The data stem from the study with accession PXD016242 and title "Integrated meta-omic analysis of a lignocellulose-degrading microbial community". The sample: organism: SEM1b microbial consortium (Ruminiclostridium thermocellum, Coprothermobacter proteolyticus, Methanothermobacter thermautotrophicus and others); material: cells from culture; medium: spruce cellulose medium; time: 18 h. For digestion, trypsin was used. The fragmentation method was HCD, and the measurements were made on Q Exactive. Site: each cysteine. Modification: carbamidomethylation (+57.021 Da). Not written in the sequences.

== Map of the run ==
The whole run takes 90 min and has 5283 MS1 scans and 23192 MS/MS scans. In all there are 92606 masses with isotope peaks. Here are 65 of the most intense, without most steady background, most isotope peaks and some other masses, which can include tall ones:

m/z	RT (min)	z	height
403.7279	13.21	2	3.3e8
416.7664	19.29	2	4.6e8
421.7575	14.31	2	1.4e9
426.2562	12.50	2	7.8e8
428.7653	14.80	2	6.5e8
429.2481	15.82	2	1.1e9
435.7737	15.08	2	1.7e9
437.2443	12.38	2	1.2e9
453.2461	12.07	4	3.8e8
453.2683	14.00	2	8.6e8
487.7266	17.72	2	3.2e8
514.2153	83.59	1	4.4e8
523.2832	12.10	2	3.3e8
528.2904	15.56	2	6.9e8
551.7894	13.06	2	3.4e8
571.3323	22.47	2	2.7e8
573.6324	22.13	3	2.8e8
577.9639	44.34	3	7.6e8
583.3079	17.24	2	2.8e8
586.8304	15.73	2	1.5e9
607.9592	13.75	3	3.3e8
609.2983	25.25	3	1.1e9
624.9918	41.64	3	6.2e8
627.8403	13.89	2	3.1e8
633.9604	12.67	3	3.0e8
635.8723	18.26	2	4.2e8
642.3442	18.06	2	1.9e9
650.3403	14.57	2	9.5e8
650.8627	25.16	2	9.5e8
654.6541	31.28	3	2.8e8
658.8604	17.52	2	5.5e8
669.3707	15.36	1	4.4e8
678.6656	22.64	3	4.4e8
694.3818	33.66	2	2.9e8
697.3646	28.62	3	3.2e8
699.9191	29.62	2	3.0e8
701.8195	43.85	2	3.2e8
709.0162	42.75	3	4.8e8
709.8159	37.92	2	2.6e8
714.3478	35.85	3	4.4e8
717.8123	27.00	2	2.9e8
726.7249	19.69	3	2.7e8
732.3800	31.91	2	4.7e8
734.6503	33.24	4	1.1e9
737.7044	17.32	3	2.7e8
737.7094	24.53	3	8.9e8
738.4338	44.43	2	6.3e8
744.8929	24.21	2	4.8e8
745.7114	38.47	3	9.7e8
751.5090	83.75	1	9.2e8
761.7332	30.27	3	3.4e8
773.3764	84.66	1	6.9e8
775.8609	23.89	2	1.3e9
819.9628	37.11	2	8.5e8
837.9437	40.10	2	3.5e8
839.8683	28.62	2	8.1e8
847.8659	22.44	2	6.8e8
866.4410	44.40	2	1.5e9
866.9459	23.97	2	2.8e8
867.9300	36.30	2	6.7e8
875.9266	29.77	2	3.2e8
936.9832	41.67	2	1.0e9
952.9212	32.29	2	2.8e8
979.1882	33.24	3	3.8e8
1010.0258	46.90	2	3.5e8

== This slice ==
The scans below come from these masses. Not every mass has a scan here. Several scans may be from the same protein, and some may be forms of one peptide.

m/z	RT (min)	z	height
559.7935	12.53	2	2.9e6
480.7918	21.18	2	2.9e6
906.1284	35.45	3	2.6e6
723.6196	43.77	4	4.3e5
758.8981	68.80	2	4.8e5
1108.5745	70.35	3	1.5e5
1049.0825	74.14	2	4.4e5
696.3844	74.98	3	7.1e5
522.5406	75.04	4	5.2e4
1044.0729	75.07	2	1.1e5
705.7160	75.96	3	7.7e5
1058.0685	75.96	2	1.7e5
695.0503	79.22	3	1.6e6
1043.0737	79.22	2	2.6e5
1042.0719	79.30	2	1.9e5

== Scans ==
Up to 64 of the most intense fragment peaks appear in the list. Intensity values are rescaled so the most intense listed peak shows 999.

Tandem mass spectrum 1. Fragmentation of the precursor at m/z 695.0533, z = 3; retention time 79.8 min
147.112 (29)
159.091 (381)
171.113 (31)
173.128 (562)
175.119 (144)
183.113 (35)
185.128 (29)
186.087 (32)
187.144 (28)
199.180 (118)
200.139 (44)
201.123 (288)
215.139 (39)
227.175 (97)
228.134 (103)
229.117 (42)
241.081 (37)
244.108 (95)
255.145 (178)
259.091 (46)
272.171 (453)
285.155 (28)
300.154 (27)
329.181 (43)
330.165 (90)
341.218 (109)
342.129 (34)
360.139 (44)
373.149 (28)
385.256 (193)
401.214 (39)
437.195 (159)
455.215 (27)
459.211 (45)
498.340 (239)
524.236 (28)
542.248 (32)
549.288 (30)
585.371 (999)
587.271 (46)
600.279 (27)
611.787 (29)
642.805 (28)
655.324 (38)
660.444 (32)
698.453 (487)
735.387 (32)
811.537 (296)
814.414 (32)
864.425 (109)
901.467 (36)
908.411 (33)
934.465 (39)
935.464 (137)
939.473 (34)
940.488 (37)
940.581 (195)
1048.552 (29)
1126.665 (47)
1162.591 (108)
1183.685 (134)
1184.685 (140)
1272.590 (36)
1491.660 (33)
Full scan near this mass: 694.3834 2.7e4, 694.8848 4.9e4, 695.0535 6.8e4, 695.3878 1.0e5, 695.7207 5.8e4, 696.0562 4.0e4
Matched peaks:
175.12: y1 +R
272.17: y2 +P
385.26: y3 +L
498.34: y4 +L
585.37: y5 +S
698.45: y6 +L
811.54: y7 +L
940.58: y8 +E
1126.67: y9 +W
1183.69: y10 +G
201.12: b2 +SI
330.17: b3 +E
459.21: b4 +E
255.15: y2-NH3
341.22: y6-NH3 2+
183.11: b2-H2O
542.25: b5-H2O
655.32: b6-H2O
939.47: b9-H2O
173.13: a2
171.11: int. LG
187.14: int. TL-CO
199.18: int. LL-CO
200.14: int. LN-CO
215.14: int. TL
227.18: int. LL
228.13: int. LN
241.08: int. EE-H2O
244.11: int. GW
259.09: int. EE
285.16: int. NLG
329.18: int. TLN
342.13: int. EET-H2O
360.14: int. EET
373.15: int. GWE
159.09: immonium W
1184.69: y10 isotope
Candidate: SIEETLNLGWELLSLLPR - 0.99
Protein: A-type ATP synthase subunit B (atpB, O27035, Methanothermobacter thermautotrophicus)

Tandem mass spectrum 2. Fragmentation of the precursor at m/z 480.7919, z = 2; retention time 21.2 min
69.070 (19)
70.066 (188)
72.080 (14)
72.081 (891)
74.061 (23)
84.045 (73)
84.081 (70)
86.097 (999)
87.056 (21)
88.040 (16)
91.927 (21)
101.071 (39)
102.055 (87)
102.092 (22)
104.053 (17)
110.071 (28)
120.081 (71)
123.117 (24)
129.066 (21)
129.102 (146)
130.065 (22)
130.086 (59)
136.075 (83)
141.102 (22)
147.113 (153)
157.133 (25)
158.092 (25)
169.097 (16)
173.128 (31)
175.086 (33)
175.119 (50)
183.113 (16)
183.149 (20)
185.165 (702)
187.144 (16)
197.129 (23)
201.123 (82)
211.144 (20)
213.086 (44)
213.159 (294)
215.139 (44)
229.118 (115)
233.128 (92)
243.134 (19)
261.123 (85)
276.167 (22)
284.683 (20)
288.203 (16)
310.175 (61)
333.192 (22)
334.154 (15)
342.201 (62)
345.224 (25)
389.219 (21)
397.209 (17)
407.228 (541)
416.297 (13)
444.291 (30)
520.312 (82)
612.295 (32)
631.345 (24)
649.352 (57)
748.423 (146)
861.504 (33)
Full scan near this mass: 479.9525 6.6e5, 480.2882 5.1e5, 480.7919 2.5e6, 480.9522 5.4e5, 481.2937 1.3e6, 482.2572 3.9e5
Matched peaks:
147.11: y1 +K
310.18: y2 +Y
407.23: y3 +P
520.31: y4 +I
649.35: y5 +E
748.42: y6 +V
861.50: y7 +L
213.16: b2 +VL
129.10: y1-H2O
130.09: y1-NH3
389.22: y3-H2O
631.35: y5-H2O
185.17: a2
183.15: int. IP-CO
201.12: int. VE-CO
211.14: int. IP
215.14: int. EI-CO
229.12: int. VE
233.13: int. PY-CO
243.13: int. EI
261.12: int. PY
342.20: int. LVE
70.07: immonium P
72.08: immonium V
84.05: immonium E-H2O
84.08: immonium K-NH3
86.10: immonium L/I
102.06: immonium E
136.08: immonium Y
Candidate: VLVEIPYK - 0.99
Protein: Protein translocase subunit SecD (secD, A3DDV9, Acetivibrio thermocellus)

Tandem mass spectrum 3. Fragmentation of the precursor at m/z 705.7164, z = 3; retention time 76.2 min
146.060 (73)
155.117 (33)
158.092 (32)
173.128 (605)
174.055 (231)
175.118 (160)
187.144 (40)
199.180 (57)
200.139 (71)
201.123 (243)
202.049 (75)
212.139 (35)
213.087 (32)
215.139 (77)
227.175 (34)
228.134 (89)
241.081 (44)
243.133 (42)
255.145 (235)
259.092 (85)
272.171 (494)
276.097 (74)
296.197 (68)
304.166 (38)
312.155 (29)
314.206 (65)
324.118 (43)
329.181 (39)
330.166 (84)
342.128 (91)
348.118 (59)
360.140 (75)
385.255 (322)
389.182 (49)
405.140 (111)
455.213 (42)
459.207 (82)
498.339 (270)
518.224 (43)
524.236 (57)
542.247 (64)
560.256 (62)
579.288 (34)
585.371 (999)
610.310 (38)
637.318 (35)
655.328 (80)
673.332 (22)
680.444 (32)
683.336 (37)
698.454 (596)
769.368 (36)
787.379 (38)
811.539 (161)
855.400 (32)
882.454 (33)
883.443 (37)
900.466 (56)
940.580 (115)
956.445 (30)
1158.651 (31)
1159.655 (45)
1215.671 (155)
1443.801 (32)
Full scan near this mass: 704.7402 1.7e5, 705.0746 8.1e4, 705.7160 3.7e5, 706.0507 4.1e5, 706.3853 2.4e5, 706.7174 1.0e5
Relative to scan 1, this peptide measures about 31.99 Da heavier. The peaks in common include scan 1's y1, y2, y3, y4, y5, y6, y7 and y8. Shifted by that mass: that scan's y9 to 1158.65, y10 to 1215.67.
Matched peaks:
175.12: y1 +R
272.17: y2 +P
385.26: y3 +L
498.34: y4 +L
585.37: y5 +S
698.45: y6 +L
811.54: y7 +L
940.58: y8 +E
1158.65: y9 +W[+31.9898]
1215.67: y10 +G
201.12: b2 +SI
330.17: b3 +E
459.21: b4 +E
560.26: b5 +T
673.33: b6 +L
787.38: b7 +N
900.47: b8 +L
158.09: y1-NH3
255.15: y2-NH3
680.44: y6-H2O
312.16: b3-H2O
542.25: b5-H2O
655.33: b6-H2O
769.37: b7-H2O
882.45: b8-H2O
883.44: b8-NH3
173.13: a2
187.14: int. TL-CO
199.18: int. LL-CO
200.14: int. LN-CO
215.14: int. TL
227.18: int. LL
228.13: int. LN
241.08: int. EE-H2O
243.13: int. IE
259.09: int. EE
276.10: int. GW[+31.9898]
296.20: int. LLS-H2O
314.21: int. LLS
329.18: int. TLN
342.13: int. EET-H2O
348.12: int. W[+31.9898]E
360.14: int. EET
389.18: int. LGW[+31.9898]
405.14: int. GW[+31.9898]E
518.22: int. LGW[+31.9898]E
Candidate: SIEETLNLGW[+31.9898]ELLSLLPR - 0.90
Protein: A-type ATP synthase subunit B (atpB, O27035, Methanothermobacter thermautotrophicus)

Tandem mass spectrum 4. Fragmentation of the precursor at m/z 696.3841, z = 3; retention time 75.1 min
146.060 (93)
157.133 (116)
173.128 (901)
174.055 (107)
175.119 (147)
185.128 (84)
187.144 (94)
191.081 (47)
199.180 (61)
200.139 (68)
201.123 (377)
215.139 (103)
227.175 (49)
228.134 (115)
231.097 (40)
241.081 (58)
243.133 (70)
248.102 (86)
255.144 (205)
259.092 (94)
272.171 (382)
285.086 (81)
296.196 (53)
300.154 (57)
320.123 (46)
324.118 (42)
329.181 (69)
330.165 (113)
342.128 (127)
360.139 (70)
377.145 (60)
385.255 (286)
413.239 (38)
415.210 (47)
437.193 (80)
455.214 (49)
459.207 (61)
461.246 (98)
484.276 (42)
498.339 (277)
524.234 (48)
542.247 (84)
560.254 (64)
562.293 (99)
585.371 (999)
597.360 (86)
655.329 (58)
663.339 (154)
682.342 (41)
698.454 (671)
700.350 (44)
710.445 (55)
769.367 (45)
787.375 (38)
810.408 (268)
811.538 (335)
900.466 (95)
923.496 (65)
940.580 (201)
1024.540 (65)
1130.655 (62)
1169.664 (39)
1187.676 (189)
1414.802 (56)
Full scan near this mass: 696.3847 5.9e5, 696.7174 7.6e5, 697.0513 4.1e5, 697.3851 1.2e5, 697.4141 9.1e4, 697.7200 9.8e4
Relative to scan 1, this peptide measures about 3.99 Da heavier. Shared peaks include that scan's y1, y2, y3, y4, y5, y6, y7 and y8. Moved by the same mass: that scan's y9 to 1130.66, y10 to 1187.68.
Matched peaks:
175.12: y1 +R
272.17: y2 +P
385.26: y3 +L
498.34: y4 +L
585.37: y5 +S
698.45: y6 +L
811.54: y7 +L
940.58: y8 +E
1130.66: y9 +W[+3.9949]
1187.68: y10 +G
1414.80: y12 +NL
201.12: b2 +SI
330.17: b3 +E
459.21: b4 +E
560.25: b5 +T
787.38: b7 +LN
900.47: b8 +L
255.14: y2-NH3
1169.66: y10-H2O
542.25: b5-H2O
655.33: b6-H2O
769.37: b7-H2O
173.13: a2
187.14: int. TL-CO
199.18: int. LL-CO
200.14: int. LN-CO
215.14: int. TL
227.18: int. LL
228.13: int. LN
231.10: int. ET
241.08: int. EE-H2O
243.13: int. IE
248.10: int. GW[+3.9949]
259.09: int. EE
320.12: int. W[+3.9949]E
329.18: int. TLN
342.13: int. EET-H2O
360.14: int. EET
377.15: int. GW[+3.9949]E
Candidate: SIEETLNLGW[+3.9949]ELLSLLPR - 0.90
Protein: A-type ATP synthase subunit B (atpB, O27035, Methanothermobacter thermautotrophicus)

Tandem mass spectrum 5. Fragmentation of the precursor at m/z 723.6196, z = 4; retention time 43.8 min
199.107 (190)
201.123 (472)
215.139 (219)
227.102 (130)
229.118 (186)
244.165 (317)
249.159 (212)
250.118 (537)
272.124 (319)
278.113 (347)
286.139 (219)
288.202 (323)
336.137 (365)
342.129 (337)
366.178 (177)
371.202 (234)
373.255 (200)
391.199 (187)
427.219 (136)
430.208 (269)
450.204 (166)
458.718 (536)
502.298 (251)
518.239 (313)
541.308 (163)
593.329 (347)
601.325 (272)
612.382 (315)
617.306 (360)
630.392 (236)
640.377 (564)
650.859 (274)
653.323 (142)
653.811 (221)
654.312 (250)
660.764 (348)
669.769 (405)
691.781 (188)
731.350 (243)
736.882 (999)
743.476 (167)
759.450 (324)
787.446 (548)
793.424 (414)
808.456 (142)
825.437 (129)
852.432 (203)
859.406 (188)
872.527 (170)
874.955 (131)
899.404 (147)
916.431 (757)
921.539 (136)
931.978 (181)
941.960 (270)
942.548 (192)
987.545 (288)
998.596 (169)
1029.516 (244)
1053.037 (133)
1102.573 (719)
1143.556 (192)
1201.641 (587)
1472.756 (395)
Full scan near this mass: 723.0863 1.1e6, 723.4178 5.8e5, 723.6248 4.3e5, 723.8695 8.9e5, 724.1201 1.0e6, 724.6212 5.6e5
Matched peaks: none made
Candidate: unknown

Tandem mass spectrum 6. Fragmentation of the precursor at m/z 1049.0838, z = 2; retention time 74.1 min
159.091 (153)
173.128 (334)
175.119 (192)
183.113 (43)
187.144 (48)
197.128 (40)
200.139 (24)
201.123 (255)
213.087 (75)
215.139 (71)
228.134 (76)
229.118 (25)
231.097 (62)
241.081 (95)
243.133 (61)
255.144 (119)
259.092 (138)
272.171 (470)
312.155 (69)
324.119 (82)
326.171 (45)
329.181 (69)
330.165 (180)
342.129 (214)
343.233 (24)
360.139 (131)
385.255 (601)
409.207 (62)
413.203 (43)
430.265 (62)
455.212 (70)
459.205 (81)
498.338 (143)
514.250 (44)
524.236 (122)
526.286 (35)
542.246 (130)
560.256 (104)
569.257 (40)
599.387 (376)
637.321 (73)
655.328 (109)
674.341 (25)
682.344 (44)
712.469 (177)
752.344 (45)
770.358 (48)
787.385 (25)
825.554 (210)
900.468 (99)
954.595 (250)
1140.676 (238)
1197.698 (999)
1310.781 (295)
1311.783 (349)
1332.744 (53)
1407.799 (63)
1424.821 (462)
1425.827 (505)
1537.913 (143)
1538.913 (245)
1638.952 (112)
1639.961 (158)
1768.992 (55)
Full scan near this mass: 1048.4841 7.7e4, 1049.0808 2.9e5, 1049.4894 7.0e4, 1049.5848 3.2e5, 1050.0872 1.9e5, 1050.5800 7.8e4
Matched peaks: none made
Candidate: unidentified

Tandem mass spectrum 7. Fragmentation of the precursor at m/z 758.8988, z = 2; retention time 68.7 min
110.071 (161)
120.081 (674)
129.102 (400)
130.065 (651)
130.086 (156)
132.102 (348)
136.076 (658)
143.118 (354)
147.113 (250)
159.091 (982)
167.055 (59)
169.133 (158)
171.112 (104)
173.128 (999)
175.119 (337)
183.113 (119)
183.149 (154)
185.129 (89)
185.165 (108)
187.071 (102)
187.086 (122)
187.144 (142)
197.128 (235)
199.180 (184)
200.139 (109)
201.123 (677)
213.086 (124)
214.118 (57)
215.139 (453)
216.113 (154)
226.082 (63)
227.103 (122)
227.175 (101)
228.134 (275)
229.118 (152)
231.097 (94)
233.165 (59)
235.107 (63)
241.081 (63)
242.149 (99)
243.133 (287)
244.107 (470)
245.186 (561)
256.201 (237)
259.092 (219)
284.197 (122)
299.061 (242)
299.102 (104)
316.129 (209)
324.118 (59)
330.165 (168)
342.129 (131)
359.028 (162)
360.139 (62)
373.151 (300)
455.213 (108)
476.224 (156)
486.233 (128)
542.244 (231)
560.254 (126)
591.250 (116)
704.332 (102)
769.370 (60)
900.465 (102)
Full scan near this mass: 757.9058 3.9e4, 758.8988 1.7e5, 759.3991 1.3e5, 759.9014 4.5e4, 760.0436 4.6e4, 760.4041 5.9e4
Relative to scan 1, this peptide measures about 566.36 Da lighter. Recurring here: that scan's b2 and b3. Shifted by that mass: that scan's y6 to 132.10 (y1 here), y7 to 245.19 (y2 here).
Matched peaks:
132.10: y1 +L
245.19: y2 +L
201.12: b2 +SI
330.17: b3 +E
560.25: b5 +ET
900.47: b8 +LNL
227.18: y2-H2O
183.11: b2-H2O
542.24: b5-H2O
769.37: b7-H2O
173.13: a2
342.13: int. EET-H2O
360.14: int. EET
373.15: int. GWE
486.23: int. LGWE
159.09: immonium W
Candidate: SIEETLNLGWELL - 0.99
Protein: A-type ATP synthase subunit B (atpB, O27035, Methanothermobacter thermautotrophicus)

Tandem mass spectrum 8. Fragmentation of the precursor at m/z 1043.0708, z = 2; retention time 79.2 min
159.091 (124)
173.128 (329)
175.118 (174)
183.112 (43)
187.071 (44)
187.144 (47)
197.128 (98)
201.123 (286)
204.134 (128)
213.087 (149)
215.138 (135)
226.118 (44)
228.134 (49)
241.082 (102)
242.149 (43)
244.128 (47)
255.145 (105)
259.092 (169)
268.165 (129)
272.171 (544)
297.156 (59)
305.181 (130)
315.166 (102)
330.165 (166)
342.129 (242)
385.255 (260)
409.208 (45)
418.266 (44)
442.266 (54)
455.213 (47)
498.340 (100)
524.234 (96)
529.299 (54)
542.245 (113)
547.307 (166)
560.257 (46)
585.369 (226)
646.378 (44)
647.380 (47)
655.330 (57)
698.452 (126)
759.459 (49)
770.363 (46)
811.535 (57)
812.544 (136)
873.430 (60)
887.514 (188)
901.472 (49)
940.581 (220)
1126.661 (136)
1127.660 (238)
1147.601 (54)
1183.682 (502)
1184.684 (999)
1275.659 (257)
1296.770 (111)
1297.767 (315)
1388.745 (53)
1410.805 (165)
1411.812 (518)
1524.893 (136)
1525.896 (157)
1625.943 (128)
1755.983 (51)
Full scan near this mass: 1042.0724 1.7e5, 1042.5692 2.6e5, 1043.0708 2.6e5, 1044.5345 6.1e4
Matched peaks:
175.12: y1 +R
272.17: y2 +P
385.26: y3 +L
498.34: y4 +L
585.37: y5 +S
698.45: y6 +L
811.54: y7 +L
940.58: y8 +E
1126.66: y9 +W
1183.68: y10 +G
1296.77: y11 +L
201.12: b2 +SI
330.17: b3 +E
560.26: b5 +ET
255.15: y2-NH3
183.11: b2-H2O
542.25: b5-H2O
655.33: b6-H2O
770.36: b7-H2O
173.13: a2
187.14: int. TL-CO
197.13: int. TL-H2O
215.14: int. TL
241.08: int. EE-H2O
259.09: int. EE
159.09: immonium W
812.54: y7 isotope
1127.66: y9 isotope
1184.68: y10 isotope
1297.77: y11 isotope
Candidate: SIEETLN[+0.9840]LGWELLSLLPR selected as M+1 - 0.90
Protein: A-type ATP synthase subunit B (atpB, O27035, Methanothermobacter thermautotrophicus)

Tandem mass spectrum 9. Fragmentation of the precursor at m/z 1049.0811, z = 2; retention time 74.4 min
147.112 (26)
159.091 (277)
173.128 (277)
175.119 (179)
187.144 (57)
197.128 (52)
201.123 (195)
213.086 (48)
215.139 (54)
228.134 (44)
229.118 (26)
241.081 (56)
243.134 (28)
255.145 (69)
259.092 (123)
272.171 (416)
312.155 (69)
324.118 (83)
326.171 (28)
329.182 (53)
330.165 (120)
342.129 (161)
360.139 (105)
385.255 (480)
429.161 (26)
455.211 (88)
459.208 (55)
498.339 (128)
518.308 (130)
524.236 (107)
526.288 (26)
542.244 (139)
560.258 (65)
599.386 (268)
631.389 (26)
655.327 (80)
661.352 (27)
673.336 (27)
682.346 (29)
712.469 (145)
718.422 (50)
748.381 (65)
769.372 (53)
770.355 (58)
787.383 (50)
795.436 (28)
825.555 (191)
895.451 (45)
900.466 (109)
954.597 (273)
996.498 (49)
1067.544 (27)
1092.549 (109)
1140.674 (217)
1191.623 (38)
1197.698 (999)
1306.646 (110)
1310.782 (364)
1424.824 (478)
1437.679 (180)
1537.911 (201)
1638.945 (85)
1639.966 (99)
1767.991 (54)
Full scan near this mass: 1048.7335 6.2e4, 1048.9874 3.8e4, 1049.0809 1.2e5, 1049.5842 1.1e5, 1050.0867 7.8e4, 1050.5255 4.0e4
Matched peaks: none made
Candidate: unassigned

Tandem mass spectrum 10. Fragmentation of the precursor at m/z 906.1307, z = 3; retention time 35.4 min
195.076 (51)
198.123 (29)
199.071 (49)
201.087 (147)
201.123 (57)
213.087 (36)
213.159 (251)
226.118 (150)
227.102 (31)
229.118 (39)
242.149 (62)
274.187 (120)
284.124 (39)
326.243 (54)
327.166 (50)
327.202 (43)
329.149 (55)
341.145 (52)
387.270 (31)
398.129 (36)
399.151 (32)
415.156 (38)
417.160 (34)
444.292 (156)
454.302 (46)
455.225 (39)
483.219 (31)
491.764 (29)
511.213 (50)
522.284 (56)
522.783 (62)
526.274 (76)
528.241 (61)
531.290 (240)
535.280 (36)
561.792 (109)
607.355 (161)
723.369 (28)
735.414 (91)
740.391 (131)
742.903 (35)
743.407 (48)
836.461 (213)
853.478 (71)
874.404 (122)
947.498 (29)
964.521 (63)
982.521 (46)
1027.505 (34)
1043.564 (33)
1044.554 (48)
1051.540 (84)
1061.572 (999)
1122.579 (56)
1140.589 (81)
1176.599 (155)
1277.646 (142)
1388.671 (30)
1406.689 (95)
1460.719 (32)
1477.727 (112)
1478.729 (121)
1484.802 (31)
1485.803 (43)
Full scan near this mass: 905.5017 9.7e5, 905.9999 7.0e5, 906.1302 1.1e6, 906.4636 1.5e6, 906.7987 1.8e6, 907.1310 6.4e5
Matched peaks:
274.19: y2 +VR
387.27: y3 +I
444.29: y4 +G
607.36: y5 +Y
735.41: y6 +Q
836.46: y7 +T
964.52: y8 +Q
1061.57: y9 +P
531.29: y9 2+
1176.60: y10 +D
1277.65: y11 +T
1406.69: y12 +E
1477.73: y13 +A
213.16: b2 +IV
326.24: b3 +L
454.30: b4 +Q
740.39: b7 +GND
853.48: b8 +I
982.52: b9 +E
1140.59: b11 +SA
947.50: y8-NH3
1043.56: y9-H2O
1044.55: y9-NH3
522.28: y9-H2O 2+
1388.67: y12-H2O
723.37: b7-NH3
1051.54: b10-H2O
1122.58: b11-H2O
198.12: int. PQ-CO
201.09: int. AE
201.12: int. DI-CO
213.09: int. DP
226.12: int. PQ
229.12: int. DI
242.15: int. LQ
327.17: int. PQT
341.15: int. DPQ
415.16: int. QGND
417.16: int. AETD
455.23: int. PQTQ
522.78: y9-H2O 2+ isotope
1478.73: y13 isotope
Candidate: IVLQGNDIESAVAETDPQTQYGIVR - 0.99
Protein: Protein translocase subunit SecD (secD, A3DDV9, Acetivibrio thermocellus)

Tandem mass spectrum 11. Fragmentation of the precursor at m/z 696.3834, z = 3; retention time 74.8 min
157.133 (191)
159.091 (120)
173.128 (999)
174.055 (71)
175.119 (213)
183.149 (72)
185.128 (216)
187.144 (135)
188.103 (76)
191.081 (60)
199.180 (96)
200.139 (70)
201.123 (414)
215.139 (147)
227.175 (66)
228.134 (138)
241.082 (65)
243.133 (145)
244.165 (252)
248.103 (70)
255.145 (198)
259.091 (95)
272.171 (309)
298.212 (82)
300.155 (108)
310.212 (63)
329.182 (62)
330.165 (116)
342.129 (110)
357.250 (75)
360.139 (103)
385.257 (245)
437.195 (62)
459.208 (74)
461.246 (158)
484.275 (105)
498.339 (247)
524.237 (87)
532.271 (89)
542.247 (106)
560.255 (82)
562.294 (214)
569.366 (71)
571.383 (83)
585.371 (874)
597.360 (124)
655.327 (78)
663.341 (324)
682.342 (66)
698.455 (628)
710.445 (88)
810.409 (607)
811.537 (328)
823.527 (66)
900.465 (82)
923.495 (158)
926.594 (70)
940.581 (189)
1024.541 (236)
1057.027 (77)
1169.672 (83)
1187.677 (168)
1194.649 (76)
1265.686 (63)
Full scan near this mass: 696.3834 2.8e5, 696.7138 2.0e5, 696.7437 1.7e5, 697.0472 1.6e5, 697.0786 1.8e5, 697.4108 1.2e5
The same precursor as scan 4 and at about the same time. Shared peaks include scan 4's y2, y3, y4, y5, y6, y7, y8 and y10.
Matched peaks:
175.12: y1 +R
272.17: y2 +P
385.26: y3 +L
498.34: y4 +L
585.37: y5 +S
698.46: y6 +L
811.54: y7 +L
940.58: y8 +E
1187.68: y10 +GW[+3.9949]
201.12: b2 +SI
330.17: b3 +E
459.21: b4 +E
560.26: b5 +T
900.47: b8 +LNL
255.15: y2-NH3
1169.67: y10-H2O
542.25: b5-H2O
655.33: b6-H2O
173.13: a2
187.14: int. TL-CO
199.18: int. LL-CO
200.14: int. LN-CO
215.14: int. TL
227.18: int. LL
228.13: int. LN
241.08: int. EE-H2O
243.13: int. IE
248.10: int. GW[+3.9949]
259.09: int. EE
329.18: int. TLN
342.13: int. EET-H2O
360.14: int. EET
159.09: immonium W
Candidate: SIEETLNLGW[+3.9949]ELLSLLPR - 0.90
Protein: A-type ATP synthase subunit B (atpB, O27035, Methanothermobacter thermautotrophicus)

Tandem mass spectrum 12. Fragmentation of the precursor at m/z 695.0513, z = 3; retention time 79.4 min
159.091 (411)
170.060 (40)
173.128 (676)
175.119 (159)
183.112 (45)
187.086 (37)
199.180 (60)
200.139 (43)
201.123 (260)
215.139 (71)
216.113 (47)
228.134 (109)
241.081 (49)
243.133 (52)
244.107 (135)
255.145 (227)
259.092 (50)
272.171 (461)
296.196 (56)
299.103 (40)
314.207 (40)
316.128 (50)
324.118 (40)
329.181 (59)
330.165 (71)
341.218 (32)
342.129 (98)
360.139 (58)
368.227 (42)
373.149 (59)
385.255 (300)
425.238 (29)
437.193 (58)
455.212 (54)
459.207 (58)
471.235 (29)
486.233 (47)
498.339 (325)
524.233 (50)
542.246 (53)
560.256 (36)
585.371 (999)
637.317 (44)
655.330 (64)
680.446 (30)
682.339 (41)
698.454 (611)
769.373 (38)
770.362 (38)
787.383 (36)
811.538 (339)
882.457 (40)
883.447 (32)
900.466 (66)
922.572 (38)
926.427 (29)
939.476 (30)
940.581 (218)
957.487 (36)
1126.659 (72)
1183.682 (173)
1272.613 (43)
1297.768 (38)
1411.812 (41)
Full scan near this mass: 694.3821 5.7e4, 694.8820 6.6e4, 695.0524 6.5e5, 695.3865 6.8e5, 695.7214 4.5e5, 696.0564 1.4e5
Same precursor as scan 1 and at about the same time. Recurring here: scan 1's y3, y4, y5, y6, y7, y8, y9 and y10.
Matched peaks:
175.12: y1 +R
272.17: y2 +P
385.26: y3 +L
498.34: y4 +L
585.37: y5 +S
698.45: y6 +L
811.54: y7 +L
940.58: y8 +E
1126.66: y9 +W
1183.68: y10 +G
201.12: b2 +SI
330.17: b3 +E
459.21: b4 +E
560.26: b5 +T
787.38: b7 +LN
900.47: b8 +L
957.49: b9 +G
1272.61: b11 +WE
255.15: y2-NH3
368.23: y3-NH3
680.45: y6-H2O
341.22: y6-NH3 2+
922.57: y8-H2O
183.11: b2-H2O
542.25: b5-H2O
655.33: b6-H2O
769.37: b7-H2O
770.36: b7-NH3
882.46: b8-H2O
883.45: b8-NH3
939.48: b9-H2O
173.13: a2
200.14: int. LN-CO
215.14: int. TL
216.11: int. GW-CO
228.13: int. LN
241.08: int. EE-H2O
243.13: int. IE
244.11: int. GW
259.09: int. EE
296.20: int. LLS-H2O
314.21: int. LLS
316.13: int. WE
329.18: int. TLN
342.13: int. EET-H2O
360.14: int. EET
373.15: int. GWE
471.24: int. NLGW
486.23: int. LGWE
159.09: immonium W
Candidate: SIEETLNLGWELLSLLPR - 0.99
Protein: A-type ATP synthase subunit B (atpB, O27035, Methanothermobacter thermautotrophicus)

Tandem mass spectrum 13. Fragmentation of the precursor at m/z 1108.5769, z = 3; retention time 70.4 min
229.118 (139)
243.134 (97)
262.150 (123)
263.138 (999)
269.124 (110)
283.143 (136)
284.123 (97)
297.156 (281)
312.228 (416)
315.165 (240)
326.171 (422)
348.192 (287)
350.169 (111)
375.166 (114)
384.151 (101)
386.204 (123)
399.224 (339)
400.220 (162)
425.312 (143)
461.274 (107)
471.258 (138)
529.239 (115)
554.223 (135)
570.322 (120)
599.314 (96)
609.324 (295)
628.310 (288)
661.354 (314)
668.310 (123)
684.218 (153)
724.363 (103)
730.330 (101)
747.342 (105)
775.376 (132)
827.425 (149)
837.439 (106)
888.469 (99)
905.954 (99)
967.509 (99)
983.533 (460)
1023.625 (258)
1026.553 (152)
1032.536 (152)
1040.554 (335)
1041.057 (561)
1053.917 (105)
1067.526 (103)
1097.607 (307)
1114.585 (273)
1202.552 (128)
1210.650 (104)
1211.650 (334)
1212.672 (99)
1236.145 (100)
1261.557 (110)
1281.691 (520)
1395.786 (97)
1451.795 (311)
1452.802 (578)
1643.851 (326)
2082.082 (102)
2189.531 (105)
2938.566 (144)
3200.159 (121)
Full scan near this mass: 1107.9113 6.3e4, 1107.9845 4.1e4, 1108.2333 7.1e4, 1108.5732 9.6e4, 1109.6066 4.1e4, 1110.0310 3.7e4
Matched peaks: none made
Candidate: no peptide assigned

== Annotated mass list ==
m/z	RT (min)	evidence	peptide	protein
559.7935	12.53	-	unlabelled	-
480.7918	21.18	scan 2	VLVEIPYK	secD
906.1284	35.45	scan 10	IVLQGNDIESAVAETDPQTQYGIVR	secD
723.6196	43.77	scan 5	unlabelled	-
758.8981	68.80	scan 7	SIEETLNLGWELL	atpB
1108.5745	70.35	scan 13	unlabelled	-
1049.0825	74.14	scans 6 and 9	unlabelled	-
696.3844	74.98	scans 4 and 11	SIEETLNLGW[+3.9949]ELLSLLPR	atpB
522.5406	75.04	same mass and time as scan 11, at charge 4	SIEETLNLGW[+3.9949]ELLSLLPR	atpB
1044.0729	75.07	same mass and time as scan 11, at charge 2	SIEETLNLGW[+3.9949]ELLSLLPR	atpB
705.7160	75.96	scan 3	SIEETLNLGW[+31.9898]ELLSLLPR	atpB
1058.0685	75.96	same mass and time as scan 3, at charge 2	SIEETLNLGW[+31.9898]ELLSLLPR	atpB
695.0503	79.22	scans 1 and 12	SIEETLNLGWELLSLLPR	atpB
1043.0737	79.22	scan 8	SIEETLN[+0.9840]LGWELLSLLPR selected as M+1	atpB
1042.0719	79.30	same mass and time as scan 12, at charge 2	SIEETLNLGWELLSLLPR	atpB

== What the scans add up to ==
- Scans 1, 3, 4, 7, 8, 11 and 12: 2 peptides of A-type ATP synthase subunit B (atpB, O27035, Methanothermobacter thermautotrophicus). These scans cover residues 427-444 of its 463 residues.
- Scans 2 and 10: 2 peptides of Protein translocase subunit SecD (secD, A3DDV9, Acetivibrio thermocellus). These scans cover residues 100-107 and 151-175 of its 445 residues.